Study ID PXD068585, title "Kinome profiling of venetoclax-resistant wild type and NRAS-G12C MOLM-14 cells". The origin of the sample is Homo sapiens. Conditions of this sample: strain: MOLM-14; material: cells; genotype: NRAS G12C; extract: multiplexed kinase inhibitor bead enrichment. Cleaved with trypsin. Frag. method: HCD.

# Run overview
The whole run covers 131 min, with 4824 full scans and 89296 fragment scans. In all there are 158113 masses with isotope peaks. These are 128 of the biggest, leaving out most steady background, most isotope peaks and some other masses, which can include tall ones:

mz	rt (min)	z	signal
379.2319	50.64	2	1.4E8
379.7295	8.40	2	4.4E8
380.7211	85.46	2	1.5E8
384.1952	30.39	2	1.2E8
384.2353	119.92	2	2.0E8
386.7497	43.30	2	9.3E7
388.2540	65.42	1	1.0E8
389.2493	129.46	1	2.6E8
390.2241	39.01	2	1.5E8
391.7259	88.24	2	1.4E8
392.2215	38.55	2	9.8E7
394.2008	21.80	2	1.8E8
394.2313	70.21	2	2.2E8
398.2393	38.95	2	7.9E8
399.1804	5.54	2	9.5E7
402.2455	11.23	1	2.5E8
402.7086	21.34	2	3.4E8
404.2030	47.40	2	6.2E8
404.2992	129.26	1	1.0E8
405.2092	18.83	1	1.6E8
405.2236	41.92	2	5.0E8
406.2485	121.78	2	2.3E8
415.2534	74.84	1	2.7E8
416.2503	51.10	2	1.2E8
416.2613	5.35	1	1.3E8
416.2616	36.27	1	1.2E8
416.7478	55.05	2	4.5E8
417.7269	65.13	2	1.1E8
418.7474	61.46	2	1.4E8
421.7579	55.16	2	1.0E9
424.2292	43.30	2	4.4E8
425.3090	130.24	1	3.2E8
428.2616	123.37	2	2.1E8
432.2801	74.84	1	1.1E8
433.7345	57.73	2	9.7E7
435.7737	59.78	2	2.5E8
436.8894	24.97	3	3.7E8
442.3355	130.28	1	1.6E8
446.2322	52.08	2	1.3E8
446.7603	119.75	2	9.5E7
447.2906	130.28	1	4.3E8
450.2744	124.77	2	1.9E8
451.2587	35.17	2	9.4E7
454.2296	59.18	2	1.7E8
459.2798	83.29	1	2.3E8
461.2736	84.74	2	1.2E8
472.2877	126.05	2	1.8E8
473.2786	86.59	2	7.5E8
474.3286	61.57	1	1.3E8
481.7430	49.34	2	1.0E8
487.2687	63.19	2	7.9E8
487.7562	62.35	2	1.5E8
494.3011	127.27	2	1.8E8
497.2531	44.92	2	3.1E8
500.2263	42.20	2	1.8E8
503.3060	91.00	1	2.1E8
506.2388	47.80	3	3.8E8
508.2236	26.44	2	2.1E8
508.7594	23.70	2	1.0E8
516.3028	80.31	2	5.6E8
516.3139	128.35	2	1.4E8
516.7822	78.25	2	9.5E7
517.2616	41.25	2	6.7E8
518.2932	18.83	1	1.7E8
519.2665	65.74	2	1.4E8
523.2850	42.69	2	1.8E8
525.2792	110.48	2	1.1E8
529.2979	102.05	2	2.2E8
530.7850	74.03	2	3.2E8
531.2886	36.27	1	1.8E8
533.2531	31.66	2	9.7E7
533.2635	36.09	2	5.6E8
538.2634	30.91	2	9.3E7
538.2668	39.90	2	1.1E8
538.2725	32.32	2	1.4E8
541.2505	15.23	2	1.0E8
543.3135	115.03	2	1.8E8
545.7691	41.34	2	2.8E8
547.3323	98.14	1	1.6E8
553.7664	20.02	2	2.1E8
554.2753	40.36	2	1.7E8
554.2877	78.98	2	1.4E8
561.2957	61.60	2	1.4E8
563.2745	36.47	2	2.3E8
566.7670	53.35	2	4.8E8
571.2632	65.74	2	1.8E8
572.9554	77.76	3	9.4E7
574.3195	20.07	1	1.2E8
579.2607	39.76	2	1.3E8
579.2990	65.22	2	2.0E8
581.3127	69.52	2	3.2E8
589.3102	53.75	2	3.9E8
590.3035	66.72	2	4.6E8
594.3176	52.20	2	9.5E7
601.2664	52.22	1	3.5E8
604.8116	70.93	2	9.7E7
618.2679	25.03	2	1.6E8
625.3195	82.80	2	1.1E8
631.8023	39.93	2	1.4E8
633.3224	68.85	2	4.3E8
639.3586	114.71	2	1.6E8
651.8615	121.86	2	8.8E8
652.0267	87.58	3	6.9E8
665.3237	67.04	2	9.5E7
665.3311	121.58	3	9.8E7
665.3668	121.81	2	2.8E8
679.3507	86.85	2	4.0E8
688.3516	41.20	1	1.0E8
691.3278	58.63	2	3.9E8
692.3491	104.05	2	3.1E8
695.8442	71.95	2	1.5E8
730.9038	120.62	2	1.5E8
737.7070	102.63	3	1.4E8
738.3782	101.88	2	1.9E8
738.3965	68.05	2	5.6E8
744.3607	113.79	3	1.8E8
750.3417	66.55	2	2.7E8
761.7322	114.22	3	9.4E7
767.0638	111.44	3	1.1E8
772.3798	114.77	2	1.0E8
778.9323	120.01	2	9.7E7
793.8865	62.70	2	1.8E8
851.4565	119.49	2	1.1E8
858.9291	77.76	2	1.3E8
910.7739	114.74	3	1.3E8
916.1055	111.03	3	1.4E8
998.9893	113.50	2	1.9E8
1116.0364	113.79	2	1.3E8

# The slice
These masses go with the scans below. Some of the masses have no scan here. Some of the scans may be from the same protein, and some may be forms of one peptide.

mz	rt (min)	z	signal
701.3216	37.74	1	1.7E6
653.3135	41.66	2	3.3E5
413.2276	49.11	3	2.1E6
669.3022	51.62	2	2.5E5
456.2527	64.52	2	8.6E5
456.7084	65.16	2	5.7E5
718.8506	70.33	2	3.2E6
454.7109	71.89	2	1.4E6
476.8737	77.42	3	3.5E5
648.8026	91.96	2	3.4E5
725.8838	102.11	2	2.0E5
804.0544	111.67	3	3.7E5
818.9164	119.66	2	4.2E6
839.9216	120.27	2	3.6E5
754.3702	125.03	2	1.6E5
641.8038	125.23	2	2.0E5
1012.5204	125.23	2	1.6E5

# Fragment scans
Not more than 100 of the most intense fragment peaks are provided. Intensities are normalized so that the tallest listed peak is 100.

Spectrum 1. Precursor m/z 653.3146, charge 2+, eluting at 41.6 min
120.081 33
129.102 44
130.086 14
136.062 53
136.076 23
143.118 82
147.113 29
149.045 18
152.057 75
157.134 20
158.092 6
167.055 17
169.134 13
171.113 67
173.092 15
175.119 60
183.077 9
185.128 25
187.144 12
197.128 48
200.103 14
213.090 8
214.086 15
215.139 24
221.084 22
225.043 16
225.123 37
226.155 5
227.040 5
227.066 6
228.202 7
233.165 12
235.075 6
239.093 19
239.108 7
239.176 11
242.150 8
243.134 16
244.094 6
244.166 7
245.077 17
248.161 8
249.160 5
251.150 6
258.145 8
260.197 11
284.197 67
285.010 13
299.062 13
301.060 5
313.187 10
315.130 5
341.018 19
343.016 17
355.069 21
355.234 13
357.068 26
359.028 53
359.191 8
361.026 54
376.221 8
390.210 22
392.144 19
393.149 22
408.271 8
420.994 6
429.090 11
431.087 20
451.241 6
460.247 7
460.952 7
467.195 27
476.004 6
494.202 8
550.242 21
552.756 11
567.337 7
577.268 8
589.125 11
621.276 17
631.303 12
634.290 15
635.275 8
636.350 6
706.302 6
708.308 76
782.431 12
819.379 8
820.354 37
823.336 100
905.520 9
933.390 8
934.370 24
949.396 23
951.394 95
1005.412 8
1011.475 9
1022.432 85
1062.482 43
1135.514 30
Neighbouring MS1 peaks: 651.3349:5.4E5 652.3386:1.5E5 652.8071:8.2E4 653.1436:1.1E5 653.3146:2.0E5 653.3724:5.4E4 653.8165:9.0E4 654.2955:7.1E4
Peak assignments: 175.119 = y1 +R, 390.210 = y3 +SQ, 550.242 = y4 +C[+57.0215], 621.276 = y5 +A, 708.308 = y6 +S, 823.336 = y7 +D, 951.394 = y8 +Q, 1022.432 = y9 +A, 1135.514 = y10 +L, 171.113 = b2 +GI, 284.197 = b3 +L, 355.234 = b4 +A, 158.092 = y1-NH3, 933.390 = y8-H2O, 934.370 = y8-NH3, 467.195 = y8-H2O++, 1005.412 = y9-NH3, 143.118 = a2, 313.187 = LAQ internal, 315.130 = AQD internal
Best hit: GILAQDSAC[+57.0215]SQR
Posterior probability: 99%
From: DNA-dependent protein kinase catalytic subunit (PRKDC, P78527)

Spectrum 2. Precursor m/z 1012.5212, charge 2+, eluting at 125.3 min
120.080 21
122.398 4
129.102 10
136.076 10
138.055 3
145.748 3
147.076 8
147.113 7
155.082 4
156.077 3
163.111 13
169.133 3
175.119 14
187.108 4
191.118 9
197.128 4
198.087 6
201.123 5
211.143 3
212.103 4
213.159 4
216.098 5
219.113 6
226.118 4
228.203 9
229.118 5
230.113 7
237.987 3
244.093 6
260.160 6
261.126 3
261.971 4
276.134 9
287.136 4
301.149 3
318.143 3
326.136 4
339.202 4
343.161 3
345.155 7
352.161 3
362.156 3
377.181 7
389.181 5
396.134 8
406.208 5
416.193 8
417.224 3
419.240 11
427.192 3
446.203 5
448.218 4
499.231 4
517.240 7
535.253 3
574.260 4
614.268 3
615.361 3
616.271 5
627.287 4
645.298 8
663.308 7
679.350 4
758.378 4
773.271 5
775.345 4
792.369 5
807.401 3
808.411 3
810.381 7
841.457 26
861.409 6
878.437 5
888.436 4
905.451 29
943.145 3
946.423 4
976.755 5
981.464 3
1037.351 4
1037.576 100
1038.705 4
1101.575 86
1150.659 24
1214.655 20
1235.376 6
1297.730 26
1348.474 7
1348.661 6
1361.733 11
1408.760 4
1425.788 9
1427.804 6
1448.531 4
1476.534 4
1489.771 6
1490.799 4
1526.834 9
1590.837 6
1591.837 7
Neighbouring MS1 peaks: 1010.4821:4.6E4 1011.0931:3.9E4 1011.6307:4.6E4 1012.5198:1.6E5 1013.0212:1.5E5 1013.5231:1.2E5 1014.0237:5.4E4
Peak assignments: 175.119 = y1 +R, 419.240 = y3 +PF, 679.350 = y5 +LM[+15.9949], 808.411 = y6 +E, 905.451 = y7 +P, 1101.575 = y9 +PV, 1214.655 = y10 +L, 1361.733 = y11 +F, 1489.771 = y12 +Q, 1590.837 = y13 +T, 219.113 = b2 +AF, 276.134 = b3 +G, 535.253 = b6 +SAT, 663.308 = b7 +Q, 810.381 = b8 +F, 615.361 = y5-CH4SO, 841.457 = y7-CH4SO, 888.436 = y7-NH3, 1037.576 = y9-CH4SO, 1150.659 = y10-CH4SO, 1297.730 = y11-CH4SO, 1425.788 = y12-CH4SO, 1526.834 = y13-CH4SO, 345.155 = b4-H2O, 416.193 = b5-H2O, 517.240 = b6-H2O, 645.298 = b7-H2O, 792.369 = b8-H2O, 191.118 = a2, 198.087 = GSA-H2O internal, 216.098 = GSA internal, 301.149 = ATQ internal, 377.181 = TQF internal, 448.218 = ATQF internal, 120.080 = immonium F, 1591.837 = y13 13C
Best hit: AFGSATQFLPVPELM[+15.9949]PFR
Posterior probability: 99%
From: DNA-dependent protein kinase catalytic subunit (PRKDC, P78527)

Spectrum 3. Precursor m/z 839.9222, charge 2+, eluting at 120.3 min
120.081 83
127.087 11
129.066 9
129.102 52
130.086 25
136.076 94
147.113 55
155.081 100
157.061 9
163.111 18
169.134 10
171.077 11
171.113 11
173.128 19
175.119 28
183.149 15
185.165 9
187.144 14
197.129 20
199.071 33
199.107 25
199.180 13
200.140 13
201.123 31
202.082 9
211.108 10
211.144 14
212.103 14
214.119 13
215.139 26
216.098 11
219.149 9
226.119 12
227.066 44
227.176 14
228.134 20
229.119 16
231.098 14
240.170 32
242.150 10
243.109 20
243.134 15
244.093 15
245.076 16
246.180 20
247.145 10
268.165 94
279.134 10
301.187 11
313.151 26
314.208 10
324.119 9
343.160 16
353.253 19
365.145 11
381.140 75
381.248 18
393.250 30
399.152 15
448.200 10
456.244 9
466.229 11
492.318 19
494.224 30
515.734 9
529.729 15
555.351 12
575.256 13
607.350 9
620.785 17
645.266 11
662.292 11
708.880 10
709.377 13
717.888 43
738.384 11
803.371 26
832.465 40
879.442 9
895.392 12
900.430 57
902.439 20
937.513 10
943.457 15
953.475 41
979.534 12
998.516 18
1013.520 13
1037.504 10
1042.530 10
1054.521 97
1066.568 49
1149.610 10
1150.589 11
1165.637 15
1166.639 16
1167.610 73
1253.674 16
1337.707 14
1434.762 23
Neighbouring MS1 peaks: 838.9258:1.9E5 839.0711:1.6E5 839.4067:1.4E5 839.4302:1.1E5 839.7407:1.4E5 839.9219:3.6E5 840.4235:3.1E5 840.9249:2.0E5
Peak assignments: 147.113 = y1 +K, 246.180 = y2 +V, 393.250 = y3 +F, 492.318 = y4 +V, 607.350 = y5 +D, 738.384 = y6 +M, 953.475 = y8 +NT, 1054.521 = y9 +T, 1167.610 = y10 +L, 1337.707 = y12 +GL, 1434.762 = y13 +P, 717.888 = y13++, 245.076 = b2 +[+42.0106]-SD, 399.152 = b4 +PG, 129.102 = y1-H2O, 130.086 = y1-NH3, 1037.504 = y9-NH3, 1149.610 = y10-H2O, 1150.589 = y10-NH3, 708.880 = y13-H2O++, 709.377 = y13-NH3++, 227.066 = b2-H2O, 324.119 = b3-H2O, 381.140 = b4-H2O, 494.224 = b5-H2O, 268.165 = PGL internal, 381.248 = PGLL internal, 120.081 = immonium F
Best hit: [+42.0106]-SDPGLLTNTMDVFVK
Posterior probability: 60%
From: DNA-dependent protein kinase catalytic subunit (PRKDC, P78527), if the peptide is right

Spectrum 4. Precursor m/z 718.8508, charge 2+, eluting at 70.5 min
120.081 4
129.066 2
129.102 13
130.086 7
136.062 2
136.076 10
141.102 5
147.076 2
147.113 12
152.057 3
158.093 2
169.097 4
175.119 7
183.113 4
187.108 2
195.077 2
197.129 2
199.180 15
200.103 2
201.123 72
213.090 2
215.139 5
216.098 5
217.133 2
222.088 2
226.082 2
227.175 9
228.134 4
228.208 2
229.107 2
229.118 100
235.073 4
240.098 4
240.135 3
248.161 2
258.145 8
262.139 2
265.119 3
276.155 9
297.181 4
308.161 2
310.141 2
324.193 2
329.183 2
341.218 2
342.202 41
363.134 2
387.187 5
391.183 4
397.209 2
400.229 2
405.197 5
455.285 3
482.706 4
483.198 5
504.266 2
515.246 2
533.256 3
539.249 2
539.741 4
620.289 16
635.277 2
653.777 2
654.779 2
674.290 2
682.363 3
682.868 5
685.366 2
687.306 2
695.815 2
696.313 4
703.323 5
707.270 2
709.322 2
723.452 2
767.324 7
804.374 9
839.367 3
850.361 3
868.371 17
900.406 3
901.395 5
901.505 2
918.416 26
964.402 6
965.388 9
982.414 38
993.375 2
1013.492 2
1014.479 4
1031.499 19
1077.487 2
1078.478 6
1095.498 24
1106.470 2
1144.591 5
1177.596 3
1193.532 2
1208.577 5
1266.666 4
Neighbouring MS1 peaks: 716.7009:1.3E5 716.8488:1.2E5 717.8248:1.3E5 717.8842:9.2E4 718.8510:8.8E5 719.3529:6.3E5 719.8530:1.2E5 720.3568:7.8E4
Peak assignments: 147.113 = y1 +K, 276.155 = y2 +E, 405.197 = y3 +E, 533.256 = y4 +Q, 620.289 = y5 +S, 767.324 = y6 +M[+15.9949], 868.371 = y7 +T, 982.414 = y8 +N, 1095.498 = y9 +L, 1208.577 = y10 +L, 229.118 = b2 +DL, 342.202 = b3 +L, 455.285 = b4 +L, 129.102 = y1-H2O, 130.086 = y1-NH3, 258.145 = y2-H2O, 387.187 = y3-H2O, 515.246 = y4-H2O, 703.323 = y6-CH4SO, 804.374 = y7-CH4SO, 850.361 = y7-H2O, 918.416 = y8-CH4SO, 964.402 = y8-H2O, 965.388 = y8-NH3, 482.706 = y8-H2O++, 483.198 = y8-NH3++, 1031.499 = y9-CH4SO, 1077.487 = y9-H2O, 1078.478 = y9-NH3, 539.249 = y9-H2O++, 539.741 = y9-NH3++, 1144.591 = y10-CH4SO, 324.193 = b3-H2O, 201.123 = a2, 199.180 = LL-CO internal, 216.098 = NT internal, 227.175 = LL internal, 228.134 = LN internal, 235.073 = M[+15.9949]S internal, 329.183 = LNT internal, 341.218 = LLN internal, 363.134 = NTM[+15.9949] internal
Best hit: DLLLNTM[+15.9949]SQEEK
Posterior probability: 99%
From: DNA-dependent protein kinase catalytic subunit (PRKDC, P78527)

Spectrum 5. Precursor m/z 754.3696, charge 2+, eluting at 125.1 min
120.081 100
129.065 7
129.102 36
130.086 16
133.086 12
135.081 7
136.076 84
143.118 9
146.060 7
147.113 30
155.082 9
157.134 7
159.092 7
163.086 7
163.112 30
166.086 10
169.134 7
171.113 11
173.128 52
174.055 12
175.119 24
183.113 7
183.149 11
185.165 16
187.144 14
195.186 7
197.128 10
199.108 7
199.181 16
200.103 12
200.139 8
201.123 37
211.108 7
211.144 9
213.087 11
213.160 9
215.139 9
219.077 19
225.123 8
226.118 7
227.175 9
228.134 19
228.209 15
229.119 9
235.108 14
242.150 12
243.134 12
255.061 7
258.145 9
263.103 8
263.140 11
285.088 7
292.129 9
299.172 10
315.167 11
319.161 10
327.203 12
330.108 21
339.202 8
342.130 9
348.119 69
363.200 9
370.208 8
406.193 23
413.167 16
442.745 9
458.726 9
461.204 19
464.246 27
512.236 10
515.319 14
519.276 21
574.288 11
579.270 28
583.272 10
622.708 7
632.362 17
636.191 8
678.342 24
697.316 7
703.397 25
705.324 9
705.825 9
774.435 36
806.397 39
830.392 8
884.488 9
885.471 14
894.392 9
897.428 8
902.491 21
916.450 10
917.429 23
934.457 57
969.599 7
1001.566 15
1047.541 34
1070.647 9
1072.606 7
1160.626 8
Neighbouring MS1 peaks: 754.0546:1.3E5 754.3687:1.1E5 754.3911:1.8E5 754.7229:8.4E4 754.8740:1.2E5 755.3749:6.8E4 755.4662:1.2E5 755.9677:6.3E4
Peak assignments: 147.113 = y1 +K, 406.193 = y4 +DSG, 519.276 = y5 +L, 1047.541 = y10, 1160.626 = y11 +L, 348.119 = b3 +MES, 461.204 = b4 +L, 129.102 = y1-H2O, 130.086 = y1-NH3, 330.108 = b3-H2O
Best hit: MESLTDPSKLDSGK
Posterior probability: 90%
From: Putative heat shock protein HSP 90-alpha A4 (HSP90AA4P, Q58FG1)
Apparently also in the isolation window: SINPDEAVAYGAAVQAAILSGDK, 3+, precursor 754.05. Ions: 201.123 = b2, 315.167 = b3, 319.161 = y3, 632.362 = y6, 703.397 = y7, 774.435 = y8, 897.428 = b9, 902.491 = y9, 1001.566 = y10

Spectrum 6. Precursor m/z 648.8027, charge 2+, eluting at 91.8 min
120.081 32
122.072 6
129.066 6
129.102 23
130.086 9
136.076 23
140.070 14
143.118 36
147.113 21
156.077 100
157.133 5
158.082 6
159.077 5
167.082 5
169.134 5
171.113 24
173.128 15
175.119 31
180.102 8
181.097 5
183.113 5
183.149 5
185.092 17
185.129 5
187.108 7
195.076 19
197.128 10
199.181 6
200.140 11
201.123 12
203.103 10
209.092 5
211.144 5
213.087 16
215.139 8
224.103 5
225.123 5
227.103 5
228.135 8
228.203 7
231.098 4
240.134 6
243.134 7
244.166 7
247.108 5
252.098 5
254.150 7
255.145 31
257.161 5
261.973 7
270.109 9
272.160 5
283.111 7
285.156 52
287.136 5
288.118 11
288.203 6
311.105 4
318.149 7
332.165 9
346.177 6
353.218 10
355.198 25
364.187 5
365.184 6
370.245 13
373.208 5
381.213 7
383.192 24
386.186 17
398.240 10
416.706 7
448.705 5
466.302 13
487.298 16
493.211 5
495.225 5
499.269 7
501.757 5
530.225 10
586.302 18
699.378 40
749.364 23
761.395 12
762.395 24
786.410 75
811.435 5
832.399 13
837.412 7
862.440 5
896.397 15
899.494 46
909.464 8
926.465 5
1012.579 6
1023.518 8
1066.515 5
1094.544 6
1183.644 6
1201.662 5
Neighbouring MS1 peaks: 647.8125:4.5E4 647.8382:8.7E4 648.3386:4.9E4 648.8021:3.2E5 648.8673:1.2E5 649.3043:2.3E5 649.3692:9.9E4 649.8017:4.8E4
Peak assignments: 156.077 = y1 +H, 255.145 = y2 +V, 386.186 = y3 +M, 499.269 = y4 +I, 586.302 = y5 +S, 749.364 = y6 +Y, 896.397 = y7 +M[+15.9949], 448.705 = y7++, 1066.515 = y9 +GL, 231.098 = b2 +ET, 288.118 = b3 +G, 832.399 = y7-CH4SO, 416.706 = y7-CH4SO++, 213.087 = b2-H2O, 270.109 = b3-H2O, 383.192 = b4-H2O, 530.225 = b5-H2O, 203.103 = a2, 254.150 = TGL-H2O internal, 272.160 = TGL internal, 318.149 = GLM[+15.9949] internal, 332.165 = SIM internal, 346.177 = YSI-H2O internal, 364.187 = YSI internal, 495.225 = YSIM internal, 136.076 = immonium Y
Best hit: ETGLM[+15.9949]YSIMVH
Posterior probability: 99%
From: DNA-dependent protein kinase catalytic subunit (PRKDC, P78527)

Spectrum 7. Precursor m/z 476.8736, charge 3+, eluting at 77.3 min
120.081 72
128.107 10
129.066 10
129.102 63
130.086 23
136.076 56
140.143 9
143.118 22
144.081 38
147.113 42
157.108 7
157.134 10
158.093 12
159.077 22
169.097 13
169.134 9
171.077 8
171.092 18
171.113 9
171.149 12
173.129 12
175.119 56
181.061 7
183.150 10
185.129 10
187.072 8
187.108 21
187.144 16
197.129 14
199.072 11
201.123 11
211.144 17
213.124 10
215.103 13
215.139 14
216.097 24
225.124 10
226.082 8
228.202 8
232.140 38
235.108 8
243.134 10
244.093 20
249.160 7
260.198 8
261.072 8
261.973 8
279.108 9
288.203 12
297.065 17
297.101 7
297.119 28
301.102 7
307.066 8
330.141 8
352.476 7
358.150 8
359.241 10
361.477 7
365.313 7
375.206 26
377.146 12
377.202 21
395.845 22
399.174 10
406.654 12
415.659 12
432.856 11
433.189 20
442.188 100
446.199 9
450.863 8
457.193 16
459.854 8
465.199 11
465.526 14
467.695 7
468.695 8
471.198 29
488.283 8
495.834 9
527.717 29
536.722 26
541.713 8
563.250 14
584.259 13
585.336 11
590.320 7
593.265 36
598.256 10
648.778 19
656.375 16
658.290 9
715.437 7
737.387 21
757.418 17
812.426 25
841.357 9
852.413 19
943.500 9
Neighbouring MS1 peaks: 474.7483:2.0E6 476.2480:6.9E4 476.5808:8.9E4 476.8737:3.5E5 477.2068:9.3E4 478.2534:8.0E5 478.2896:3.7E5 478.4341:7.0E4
Peak assignments: none
Best hit: no reliable match

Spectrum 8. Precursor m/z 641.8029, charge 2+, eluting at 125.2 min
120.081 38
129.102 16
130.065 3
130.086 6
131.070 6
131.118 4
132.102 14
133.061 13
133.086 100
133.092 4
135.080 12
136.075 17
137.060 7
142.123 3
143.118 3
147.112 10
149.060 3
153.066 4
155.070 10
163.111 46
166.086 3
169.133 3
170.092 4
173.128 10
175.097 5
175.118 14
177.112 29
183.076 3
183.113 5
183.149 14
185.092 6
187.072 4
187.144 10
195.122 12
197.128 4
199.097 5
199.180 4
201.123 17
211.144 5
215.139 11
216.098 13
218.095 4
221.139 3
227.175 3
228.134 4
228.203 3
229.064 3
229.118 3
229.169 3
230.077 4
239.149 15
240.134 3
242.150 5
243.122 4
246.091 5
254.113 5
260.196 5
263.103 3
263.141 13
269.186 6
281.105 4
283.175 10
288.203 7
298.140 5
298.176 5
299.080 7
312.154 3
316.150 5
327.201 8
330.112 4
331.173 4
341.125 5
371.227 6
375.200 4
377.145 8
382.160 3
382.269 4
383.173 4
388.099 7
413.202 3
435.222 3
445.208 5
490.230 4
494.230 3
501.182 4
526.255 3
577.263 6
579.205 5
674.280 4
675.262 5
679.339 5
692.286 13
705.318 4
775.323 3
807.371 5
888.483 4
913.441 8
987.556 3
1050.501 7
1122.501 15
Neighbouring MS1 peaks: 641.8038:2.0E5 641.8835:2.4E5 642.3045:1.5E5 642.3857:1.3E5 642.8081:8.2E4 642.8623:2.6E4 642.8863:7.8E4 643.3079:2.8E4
Peak assignments: 132.102 = y1 +L, 263.141 = y2 +M, 201.123 = b2 +LS, 316.150 = b3 +D, 577.263 = b5 +FN, 692.286 = b6 +D, 183.113 = b2-H2O, 298.140 = b3-H2O, 445.208 = b4-H2O, 674.280 = b6-H2O, 675.262 = b6-NH3, 173.128 = a2, 120.081 = immonium F
Best hit: LSDFNDITNML
Posterior probability: 85%
From: DNA-dependent protein kinase catalytic subunit (PRKDC, P78527)

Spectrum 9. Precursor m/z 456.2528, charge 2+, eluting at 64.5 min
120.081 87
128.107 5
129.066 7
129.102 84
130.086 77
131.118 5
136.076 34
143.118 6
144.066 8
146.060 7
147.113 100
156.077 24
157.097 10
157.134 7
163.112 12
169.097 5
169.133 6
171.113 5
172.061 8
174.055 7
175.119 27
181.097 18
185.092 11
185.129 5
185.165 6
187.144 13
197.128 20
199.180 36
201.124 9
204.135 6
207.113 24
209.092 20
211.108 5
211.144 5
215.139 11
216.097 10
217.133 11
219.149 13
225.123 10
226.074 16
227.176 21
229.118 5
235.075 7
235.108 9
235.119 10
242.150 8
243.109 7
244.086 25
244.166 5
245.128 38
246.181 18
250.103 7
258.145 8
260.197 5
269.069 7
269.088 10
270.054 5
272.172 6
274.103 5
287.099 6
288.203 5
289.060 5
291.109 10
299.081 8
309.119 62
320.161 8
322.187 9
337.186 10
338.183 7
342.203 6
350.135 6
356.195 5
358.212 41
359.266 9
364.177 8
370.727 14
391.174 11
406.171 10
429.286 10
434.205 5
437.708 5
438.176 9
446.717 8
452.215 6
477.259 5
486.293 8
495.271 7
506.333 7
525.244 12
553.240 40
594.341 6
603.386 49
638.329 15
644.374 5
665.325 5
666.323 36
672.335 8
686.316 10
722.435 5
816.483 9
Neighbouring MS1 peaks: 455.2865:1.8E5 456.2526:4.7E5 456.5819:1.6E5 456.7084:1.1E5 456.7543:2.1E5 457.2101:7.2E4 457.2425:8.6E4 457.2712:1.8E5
Peak assignments: 147.113 = y1 +K, 246.181 = y2 +V, 359.266 = y3 +L, 506.333 = y4 +F, 603.386 = y5 +P, 370.727 = y6++ +H, 172.061 = b1 +[+42.0106]-E, 309.119 = b2 +H, 406.171 = b3 +P, 553.240 = b4 +F, 666.323 = b5 +L, 129.102 = y1-H2O, 130.086 = y1-NH3, 291.109 = b2-H2O, 144.066 = a1, 525.244 = a4, 638.329 = a5, 358.212 = PFL internal, 495.271 = HPFL internal, 120.081 = immonium F
Best hit: [+42.0106]-EHPFLVK
Posterior probability: 90%
From: DNA-dependent protein kinase catalytic subunit (PRKDC, P78527)

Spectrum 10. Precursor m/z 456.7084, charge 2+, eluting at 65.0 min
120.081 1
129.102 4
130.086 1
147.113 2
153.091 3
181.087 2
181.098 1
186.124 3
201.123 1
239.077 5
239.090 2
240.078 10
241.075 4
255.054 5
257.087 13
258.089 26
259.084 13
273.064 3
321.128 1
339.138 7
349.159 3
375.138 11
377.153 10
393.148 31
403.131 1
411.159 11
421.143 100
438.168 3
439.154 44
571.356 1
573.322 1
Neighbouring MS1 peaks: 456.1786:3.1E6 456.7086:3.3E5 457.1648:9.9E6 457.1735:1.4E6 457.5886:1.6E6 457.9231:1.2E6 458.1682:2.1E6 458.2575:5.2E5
Peak assignments: none
Best hit: unidentified

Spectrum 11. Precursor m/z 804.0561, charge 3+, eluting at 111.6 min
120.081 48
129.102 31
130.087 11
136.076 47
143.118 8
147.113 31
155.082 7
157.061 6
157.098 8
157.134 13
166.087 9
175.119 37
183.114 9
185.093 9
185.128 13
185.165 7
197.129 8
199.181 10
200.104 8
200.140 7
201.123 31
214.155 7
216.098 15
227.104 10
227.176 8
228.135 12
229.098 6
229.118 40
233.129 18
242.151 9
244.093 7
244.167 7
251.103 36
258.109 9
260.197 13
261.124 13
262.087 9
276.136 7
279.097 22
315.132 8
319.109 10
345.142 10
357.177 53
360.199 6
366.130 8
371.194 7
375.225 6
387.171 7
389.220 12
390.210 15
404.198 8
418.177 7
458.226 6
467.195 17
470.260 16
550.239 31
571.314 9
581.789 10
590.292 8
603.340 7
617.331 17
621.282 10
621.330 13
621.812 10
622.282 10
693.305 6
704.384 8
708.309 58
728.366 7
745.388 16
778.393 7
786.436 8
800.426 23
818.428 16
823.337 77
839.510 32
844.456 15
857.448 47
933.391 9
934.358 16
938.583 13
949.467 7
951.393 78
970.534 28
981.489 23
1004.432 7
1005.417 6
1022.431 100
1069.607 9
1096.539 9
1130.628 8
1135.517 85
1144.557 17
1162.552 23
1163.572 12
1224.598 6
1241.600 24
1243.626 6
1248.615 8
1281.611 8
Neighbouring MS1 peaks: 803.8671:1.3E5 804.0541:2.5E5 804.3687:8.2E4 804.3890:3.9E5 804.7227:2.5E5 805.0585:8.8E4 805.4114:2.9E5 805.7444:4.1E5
Compared with scan 1, the neutral mass is about 1104.53 Da heavier. Shared peaks include that scan's y3, y4, y5, y6, y7, y8, y9 and y10.
Peak assignments: 175.119 = y1 +R, 390.210 = y3 +SQ, 550.239 = y4 +C[+57.0215], 621.282 = y5 +A, 708.309 = y6 +S, 823.337 = y7 +D, 951.393 = y8 +Q, 1022.431 = y9 +A, 1135.517 = y10 +L, 229.118 = b2 +VE, 357.177 = b3 +Q, 470.260 = b4 +L, 617.331 = b5 +F, 745.388 = b6 +Q, 844.456 = b7 +V, 1162.552 = b10 +M[+15.9949]NG, 933.391 = y8-H2O, 467.195 = y8-H2O++, 728.366 = b6-NH3, 201.123 = a2, 157.134 = LA-CO internal, 185.128 = LA internal, 199.181 = IL-CO internal, 200.104 = AQ internal, 200.140 = QV-CO internal, 214.155 = QL-CO internal, 216.098 = SQ internal, 227.176 = IL internal, 228.135 = QV internal, 242.151 = QL internal, 244.093 = QD internal, 258.109 = EQ internal, 262.087 = M[+15.9949]N internal, 276.136 = FQ internal, 315.132 = AQD internal, 319.109 = M[+15.9949]NG internal, 371.194 = EQL internal, 389.220 = QLF internal, 418.177 = VM[+15.9949]NG internal, 120.081 = immonium F
Best hit: VEQLFQVM[+15.9949]NGILAQDSAC[+57.0215]SQR
Posterior probability: 99%
From: DNA-dependent protein kinase catalytic subunit (PRKDC, P78527)

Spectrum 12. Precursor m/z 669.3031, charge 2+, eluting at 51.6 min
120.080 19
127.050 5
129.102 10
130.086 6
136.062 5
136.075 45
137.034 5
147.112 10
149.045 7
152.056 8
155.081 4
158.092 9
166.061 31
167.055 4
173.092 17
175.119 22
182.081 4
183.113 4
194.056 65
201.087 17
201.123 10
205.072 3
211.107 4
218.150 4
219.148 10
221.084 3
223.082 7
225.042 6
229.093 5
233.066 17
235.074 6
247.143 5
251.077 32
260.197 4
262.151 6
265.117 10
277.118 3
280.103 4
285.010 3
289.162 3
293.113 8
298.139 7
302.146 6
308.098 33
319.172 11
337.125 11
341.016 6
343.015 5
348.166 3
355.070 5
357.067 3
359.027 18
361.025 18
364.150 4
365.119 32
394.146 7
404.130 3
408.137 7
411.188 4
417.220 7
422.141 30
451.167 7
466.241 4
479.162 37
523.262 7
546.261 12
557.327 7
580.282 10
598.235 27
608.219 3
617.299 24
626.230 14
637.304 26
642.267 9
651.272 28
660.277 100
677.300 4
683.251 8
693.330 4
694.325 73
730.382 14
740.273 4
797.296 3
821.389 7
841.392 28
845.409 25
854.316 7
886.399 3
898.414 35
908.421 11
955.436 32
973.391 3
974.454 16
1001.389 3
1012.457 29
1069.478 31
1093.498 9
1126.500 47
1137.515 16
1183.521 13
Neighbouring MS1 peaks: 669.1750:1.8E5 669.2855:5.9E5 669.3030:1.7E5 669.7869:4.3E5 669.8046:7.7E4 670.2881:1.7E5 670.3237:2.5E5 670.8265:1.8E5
Peak assignments: 175.119 = y1 +R, 289.162 = y2 +N, 417.220 = y3 +Q, 546.261 = y4 +E, 617.299 = y5 +A, 730.382 = y6 +L, 845.409 = y7 +D, 974.454 = y8 +E, 1137.515 = y9 +Y, 201.087 = b2 +AE, 364.150 = b3 +Y, 608.219 = b5 +ED, 158.092 = y1-NH3, 173.092 = a2, 136.075 = immonium Y
Best hit: AEYEDLAEQNR
Posterior probability: 99%
From: Keratin, type I cytoskeletal 26 (KRT26, Q7Z3Y9) (or a close relative), a common contaminant

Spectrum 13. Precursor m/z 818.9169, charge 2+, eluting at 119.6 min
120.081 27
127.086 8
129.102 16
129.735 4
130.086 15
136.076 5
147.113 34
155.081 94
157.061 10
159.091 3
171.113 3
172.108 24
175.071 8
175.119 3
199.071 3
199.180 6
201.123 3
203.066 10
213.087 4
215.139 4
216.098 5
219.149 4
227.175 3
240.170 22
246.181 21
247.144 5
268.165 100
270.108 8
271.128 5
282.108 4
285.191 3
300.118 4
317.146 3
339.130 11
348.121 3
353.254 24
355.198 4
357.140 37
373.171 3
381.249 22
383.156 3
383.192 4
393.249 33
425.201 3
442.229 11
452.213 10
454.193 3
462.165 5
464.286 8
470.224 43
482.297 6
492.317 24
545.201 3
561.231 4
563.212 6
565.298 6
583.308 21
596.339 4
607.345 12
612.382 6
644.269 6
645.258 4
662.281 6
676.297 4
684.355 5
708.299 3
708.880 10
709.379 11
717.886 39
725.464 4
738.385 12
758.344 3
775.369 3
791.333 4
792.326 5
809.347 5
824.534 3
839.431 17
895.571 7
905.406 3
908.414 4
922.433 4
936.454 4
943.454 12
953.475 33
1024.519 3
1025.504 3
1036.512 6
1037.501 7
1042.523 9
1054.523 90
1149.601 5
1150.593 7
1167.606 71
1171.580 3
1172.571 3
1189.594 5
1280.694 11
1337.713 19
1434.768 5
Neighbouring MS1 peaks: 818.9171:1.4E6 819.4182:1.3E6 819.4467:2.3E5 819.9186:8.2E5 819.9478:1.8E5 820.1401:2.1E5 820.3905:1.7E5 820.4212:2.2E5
Peak assignments: 147.113 = y1 +K, 246.181 = y2 +V, 393.249 = y3 +F, 492.317 = y4 +V, 607.345 = y5 +D, 738.385 = y6 +M, 839.431 = y7 +T, 953.475 = y8 +N, 1054.523 = y9 +T, 1167.606 = y10 +L, 1280.694 = y11 +L, 1337.713 = y12 +G, 1434.768 = y13 +P, 717.886 = y13++, 203.066 = b2 +SD, 300.118 = b3 +P, 357.140 = b4 +G, 470.224 = b5 +L, 583.308 = b6 +L, 684.355 = b7 +T, 129.102 = y1-H2O, 130.086 = y1-NH3, 936.454 = y8-NH3, 1036.512 = y9-H2O, 1037.501 = y9-NH3, 1149.601 = y10-H2O, 708.880 = y13-H2O++, 709.379 = y13-NH3++, 282.108 = b3-H2O, 339.130 = b4-H2O, 452.213 = b5-H2O, 565.298 = b6-H2O, 175.071 = a2, 442.229 = a5, 127.086 = PG-CO internal, 155.081 = PG internal, 171.113 = GL internal, 199.180 = LL-CO internal, 213.087 = DP internal, 215.139 = LT internal, 216.098 = TN internal, 219.149 = VF-CO internal, 227.175 = LL internal, 247.144 = VF internal, 268.165 = PGL internal, 270.108 = DPG internal, 317.146 = TNT internal, 348.121 = TMD internal, 381.249 = PGLL internal, 383.192 = DPGL internal, 462.165 = NTMD internal, 482.297 = PGLLT internal, 596.339 = PGLLTN internal, 120.081 = immonium F
Best hit: SDPGLLTNTMDVFVK
Posterior probability: 99%
From: DNA-dependent protein kinase catalytic subunit (PRKDC, P78527)

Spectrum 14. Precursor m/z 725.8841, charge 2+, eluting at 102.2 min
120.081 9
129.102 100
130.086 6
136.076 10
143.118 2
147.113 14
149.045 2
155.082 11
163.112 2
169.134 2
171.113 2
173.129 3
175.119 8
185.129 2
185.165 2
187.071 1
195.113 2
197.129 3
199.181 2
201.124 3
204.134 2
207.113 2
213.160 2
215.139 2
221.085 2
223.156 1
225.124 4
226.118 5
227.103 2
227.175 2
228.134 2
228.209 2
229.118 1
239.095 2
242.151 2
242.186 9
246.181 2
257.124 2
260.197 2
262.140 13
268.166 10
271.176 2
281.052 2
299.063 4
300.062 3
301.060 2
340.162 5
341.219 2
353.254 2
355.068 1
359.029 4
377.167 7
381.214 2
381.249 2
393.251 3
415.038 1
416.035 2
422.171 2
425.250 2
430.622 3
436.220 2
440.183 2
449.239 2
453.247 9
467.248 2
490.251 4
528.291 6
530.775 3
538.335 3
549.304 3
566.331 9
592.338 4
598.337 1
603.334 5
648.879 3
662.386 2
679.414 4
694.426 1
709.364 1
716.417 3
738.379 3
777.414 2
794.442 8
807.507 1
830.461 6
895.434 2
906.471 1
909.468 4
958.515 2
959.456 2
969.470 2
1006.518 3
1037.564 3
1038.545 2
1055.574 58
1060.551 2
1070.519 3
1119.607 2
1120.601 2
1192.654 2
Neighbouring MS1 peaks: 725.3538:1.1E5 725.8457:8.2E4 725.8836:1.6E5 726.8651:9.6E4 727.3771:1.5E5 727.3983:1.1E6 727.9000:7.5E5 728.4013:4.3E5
Relative to scan 13, this peptide measures about 186.07 Da lighter. The peaks in common include scan 13's y1, y2 and y3.
Peak assignments: 147.113 = y1 +K, 246.181 = y2 +V, 393.251 = y3 +F, 969.470 = y8, 1070.519 = y9 +T, 155.082 = b2 +PG, 268.166 = b3 +L, 381.249 = b4 +L, 959.456 = b9, 129.102 = y1-H2O, 130.086 = y1-NH3, 1006.518 = y9-CH4SO, 1119.607 = y10-CH4SO, 353.254 = a4, 120.081 = immonium F, 1120.601 = y10-CH4SO 13C
Best hit: PGLLTNTM[+15.9949]DVFVK
Posterior probability: 90%
From: DNA-dependent protein kinase catalytic subunit (PRKDC, P78527)

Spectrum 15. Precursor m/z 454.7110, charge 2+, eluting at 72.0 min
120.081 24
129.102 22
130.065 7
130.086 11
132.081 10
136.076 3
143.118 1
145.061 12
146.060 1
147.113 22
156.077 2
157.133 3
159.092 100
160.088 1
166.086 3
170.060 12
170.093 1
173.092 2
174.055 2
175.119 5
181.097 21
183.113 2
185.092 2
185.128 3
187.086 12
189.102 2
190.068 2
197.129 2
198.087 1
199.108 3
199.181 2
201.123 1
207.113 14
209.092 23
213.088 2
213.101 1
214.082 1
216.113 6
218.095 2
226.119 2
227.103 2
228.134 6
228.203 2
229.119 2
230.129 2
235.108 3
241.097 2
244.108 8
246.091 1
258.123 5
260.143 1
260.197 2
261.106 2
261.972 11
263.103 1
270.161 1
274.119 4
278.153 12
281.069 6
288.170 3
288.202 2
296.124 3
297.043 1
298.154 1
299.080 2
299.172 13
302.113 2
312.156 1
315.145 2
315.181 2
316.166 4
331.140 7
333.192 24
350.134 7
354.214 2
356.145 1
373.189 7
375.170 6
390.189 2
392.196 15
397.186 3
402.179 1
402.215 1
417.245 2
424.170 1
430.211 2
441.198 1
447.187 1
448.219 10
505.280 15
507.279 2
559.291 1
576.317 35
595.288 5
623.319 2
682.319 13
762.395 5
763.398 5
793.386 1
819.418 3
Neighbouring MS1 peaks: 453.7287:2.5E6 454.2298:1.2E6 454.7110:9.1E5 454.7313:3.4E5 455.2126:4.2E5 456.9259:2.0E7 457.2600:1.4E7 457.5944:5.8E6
Peak assignments: 147.113 = y1 +K, 333.192 = y2 +W, 448.219 = y3 +D, 595.288 = y4 +F, 682.319 = y5 +S, 390.189 = y6++ +P, 227.103 = b2 +EP, 129.102 = y1-H2O, 130.086 = y1-NH3, 315.181 = y2-H2O, 316.166 = y2-NH3, 430.211 = y3-H2O, 209.092 = b2-H2O, 296.124 = b3-H2O, 199.108 = a2, 350.134 = SFD internal, 447.187 = PSFD internal, 120.081 = immonium F, 159.092 = immonium W
Best hit: EPSFDWK
Posterior probability: 99%
From: DNA-dependent protein kinase catalytic subunit (PRKDC, P78527)
Apparently also in the isolation window: SGWALNMK, 2+, precursor 453.73. Ions: 145.061 = b2, 278.153 = y2, 331.140 = b3, 392.196 = y3, 402.179 = b4, 505.280 = y4, 576.317 = y5, 762.395 = y6, 819.418 = y7

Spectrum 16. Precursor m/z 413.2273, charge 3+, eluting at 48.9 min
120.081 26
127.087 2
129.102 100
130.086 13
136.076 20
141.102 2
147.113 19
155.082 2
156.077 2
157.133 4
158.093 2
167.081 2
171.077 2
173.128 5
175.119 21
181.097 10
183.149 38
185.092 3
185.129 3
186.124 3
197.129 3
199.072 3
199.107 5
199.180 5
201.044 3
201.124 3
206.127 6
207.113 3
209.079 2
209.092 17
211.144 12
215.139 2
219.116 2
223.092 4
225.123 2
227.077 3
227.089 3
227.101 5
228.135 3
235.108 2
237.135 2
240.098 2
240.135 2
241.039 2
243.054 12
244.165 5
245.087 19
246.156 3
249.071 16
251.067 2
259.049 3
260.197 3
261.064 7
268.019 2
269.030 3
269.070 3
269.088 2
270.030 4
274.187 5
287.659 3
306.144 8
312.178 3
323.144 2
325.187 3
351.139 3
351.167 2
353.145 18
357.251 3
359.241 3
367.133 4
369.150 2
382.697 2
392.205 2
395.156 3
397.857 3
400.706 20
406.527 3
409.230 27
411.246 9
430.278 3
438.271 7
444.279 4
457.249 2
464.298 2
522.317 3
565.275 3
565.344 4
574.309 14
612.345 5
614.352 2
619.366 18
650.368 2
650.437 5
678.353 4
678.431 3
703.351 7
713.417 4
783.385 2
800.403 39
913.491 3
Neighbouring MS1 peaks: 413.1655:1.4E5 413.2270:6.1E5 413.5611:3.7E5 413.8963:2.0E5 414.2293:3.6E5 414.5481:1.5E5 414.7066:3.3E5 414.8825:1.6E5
Peak assignments: 175.119 = y1 +R, 274.187 = y2 +V, 411.246 = y3 +H, 206.127 = y3++, 574.309 = y4 +Y, 287.659 = y4++, 703.351 = y5 +E, 800.403 = y6 +P, 400.706 = y6++, 913.491 = y7 +L, 457.249 = y7++, 228.135 = b2 +[+42.0106]-GK, 325.187 = b3 +P, 438.271 = b4 +L, 158.093 = y1-NH3, 783.385 = y6-NH3, 136.076 = immonium Y
Best hit: [+42.0106]-GKPLPEYHVR
Posterior probability: 80%
From: DNA-dependent protein kinase catalytic subunit (PRKDC, P78527), if the peptide is right

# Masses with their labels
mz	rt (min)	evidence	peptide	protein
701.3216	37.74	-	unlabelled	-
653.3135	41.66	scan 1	GILAQDSAC[+57.0215]SQR	PRKDC
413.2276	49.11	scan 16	[+42.0106]-GKPLPEYHVR (uncertain)	PRKDC, if the peptide is right
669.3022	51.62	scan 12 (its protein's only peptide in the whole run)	AEYEDLAEQNR	KRT26 (or a close relative), a contaminant (rests on one peptide)
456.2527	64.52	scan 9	[+42.0106]-EHPFLVK	PRKDC
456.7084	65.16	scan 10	unlabelled	-
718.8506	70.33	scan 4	DLLLNTM[+15.9949]SQEEK	PRKDC
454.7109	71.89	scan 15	EPSFDWK	PRKDC
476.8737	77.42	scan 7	unlabelled	-
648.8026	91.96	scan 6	ETGLM[+15.9949]YSIMVH	PRKDC
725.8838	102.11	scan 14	PGLLTNTM[+15.9949]DVFVK	PRKDC
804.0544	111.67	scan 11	VEQLFQVM[+15.9949]NGILAQDSAC[+57.0215]SQR	PRKDC
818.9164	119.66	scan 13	SDPGLLTNTMDVFVK	PRKDC
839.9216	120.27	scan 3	[+42.0106]-SDPGLLTNTMDVFVK (uncertain)	PRKDC, if the peptide is right
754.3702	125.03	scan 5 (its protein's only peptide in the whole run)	MESLTDPSKLDSGK	HSP90AA4P (rests on one peptide)
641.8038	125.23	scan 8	LSDFNDITNML	PRKDC
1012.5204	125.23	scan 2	AFGSATQFLPVPELM[+15.9949]PFR	PRKDC

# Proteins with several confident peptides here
- Scans 1, 2, 4, 6, 8, 9, 11, 13, 14 and 15: 10 peptides of DNA-dependent protein kinase catalytic subunit (PRKDC, P78527). These scans cover residues 3656-3666, 3747-3753, 3764-3784, 3814-3825, 3945-3962, 3976-3986 and 3993-4014 of its 4128 residues. Scans 3 and 16 may belong here too.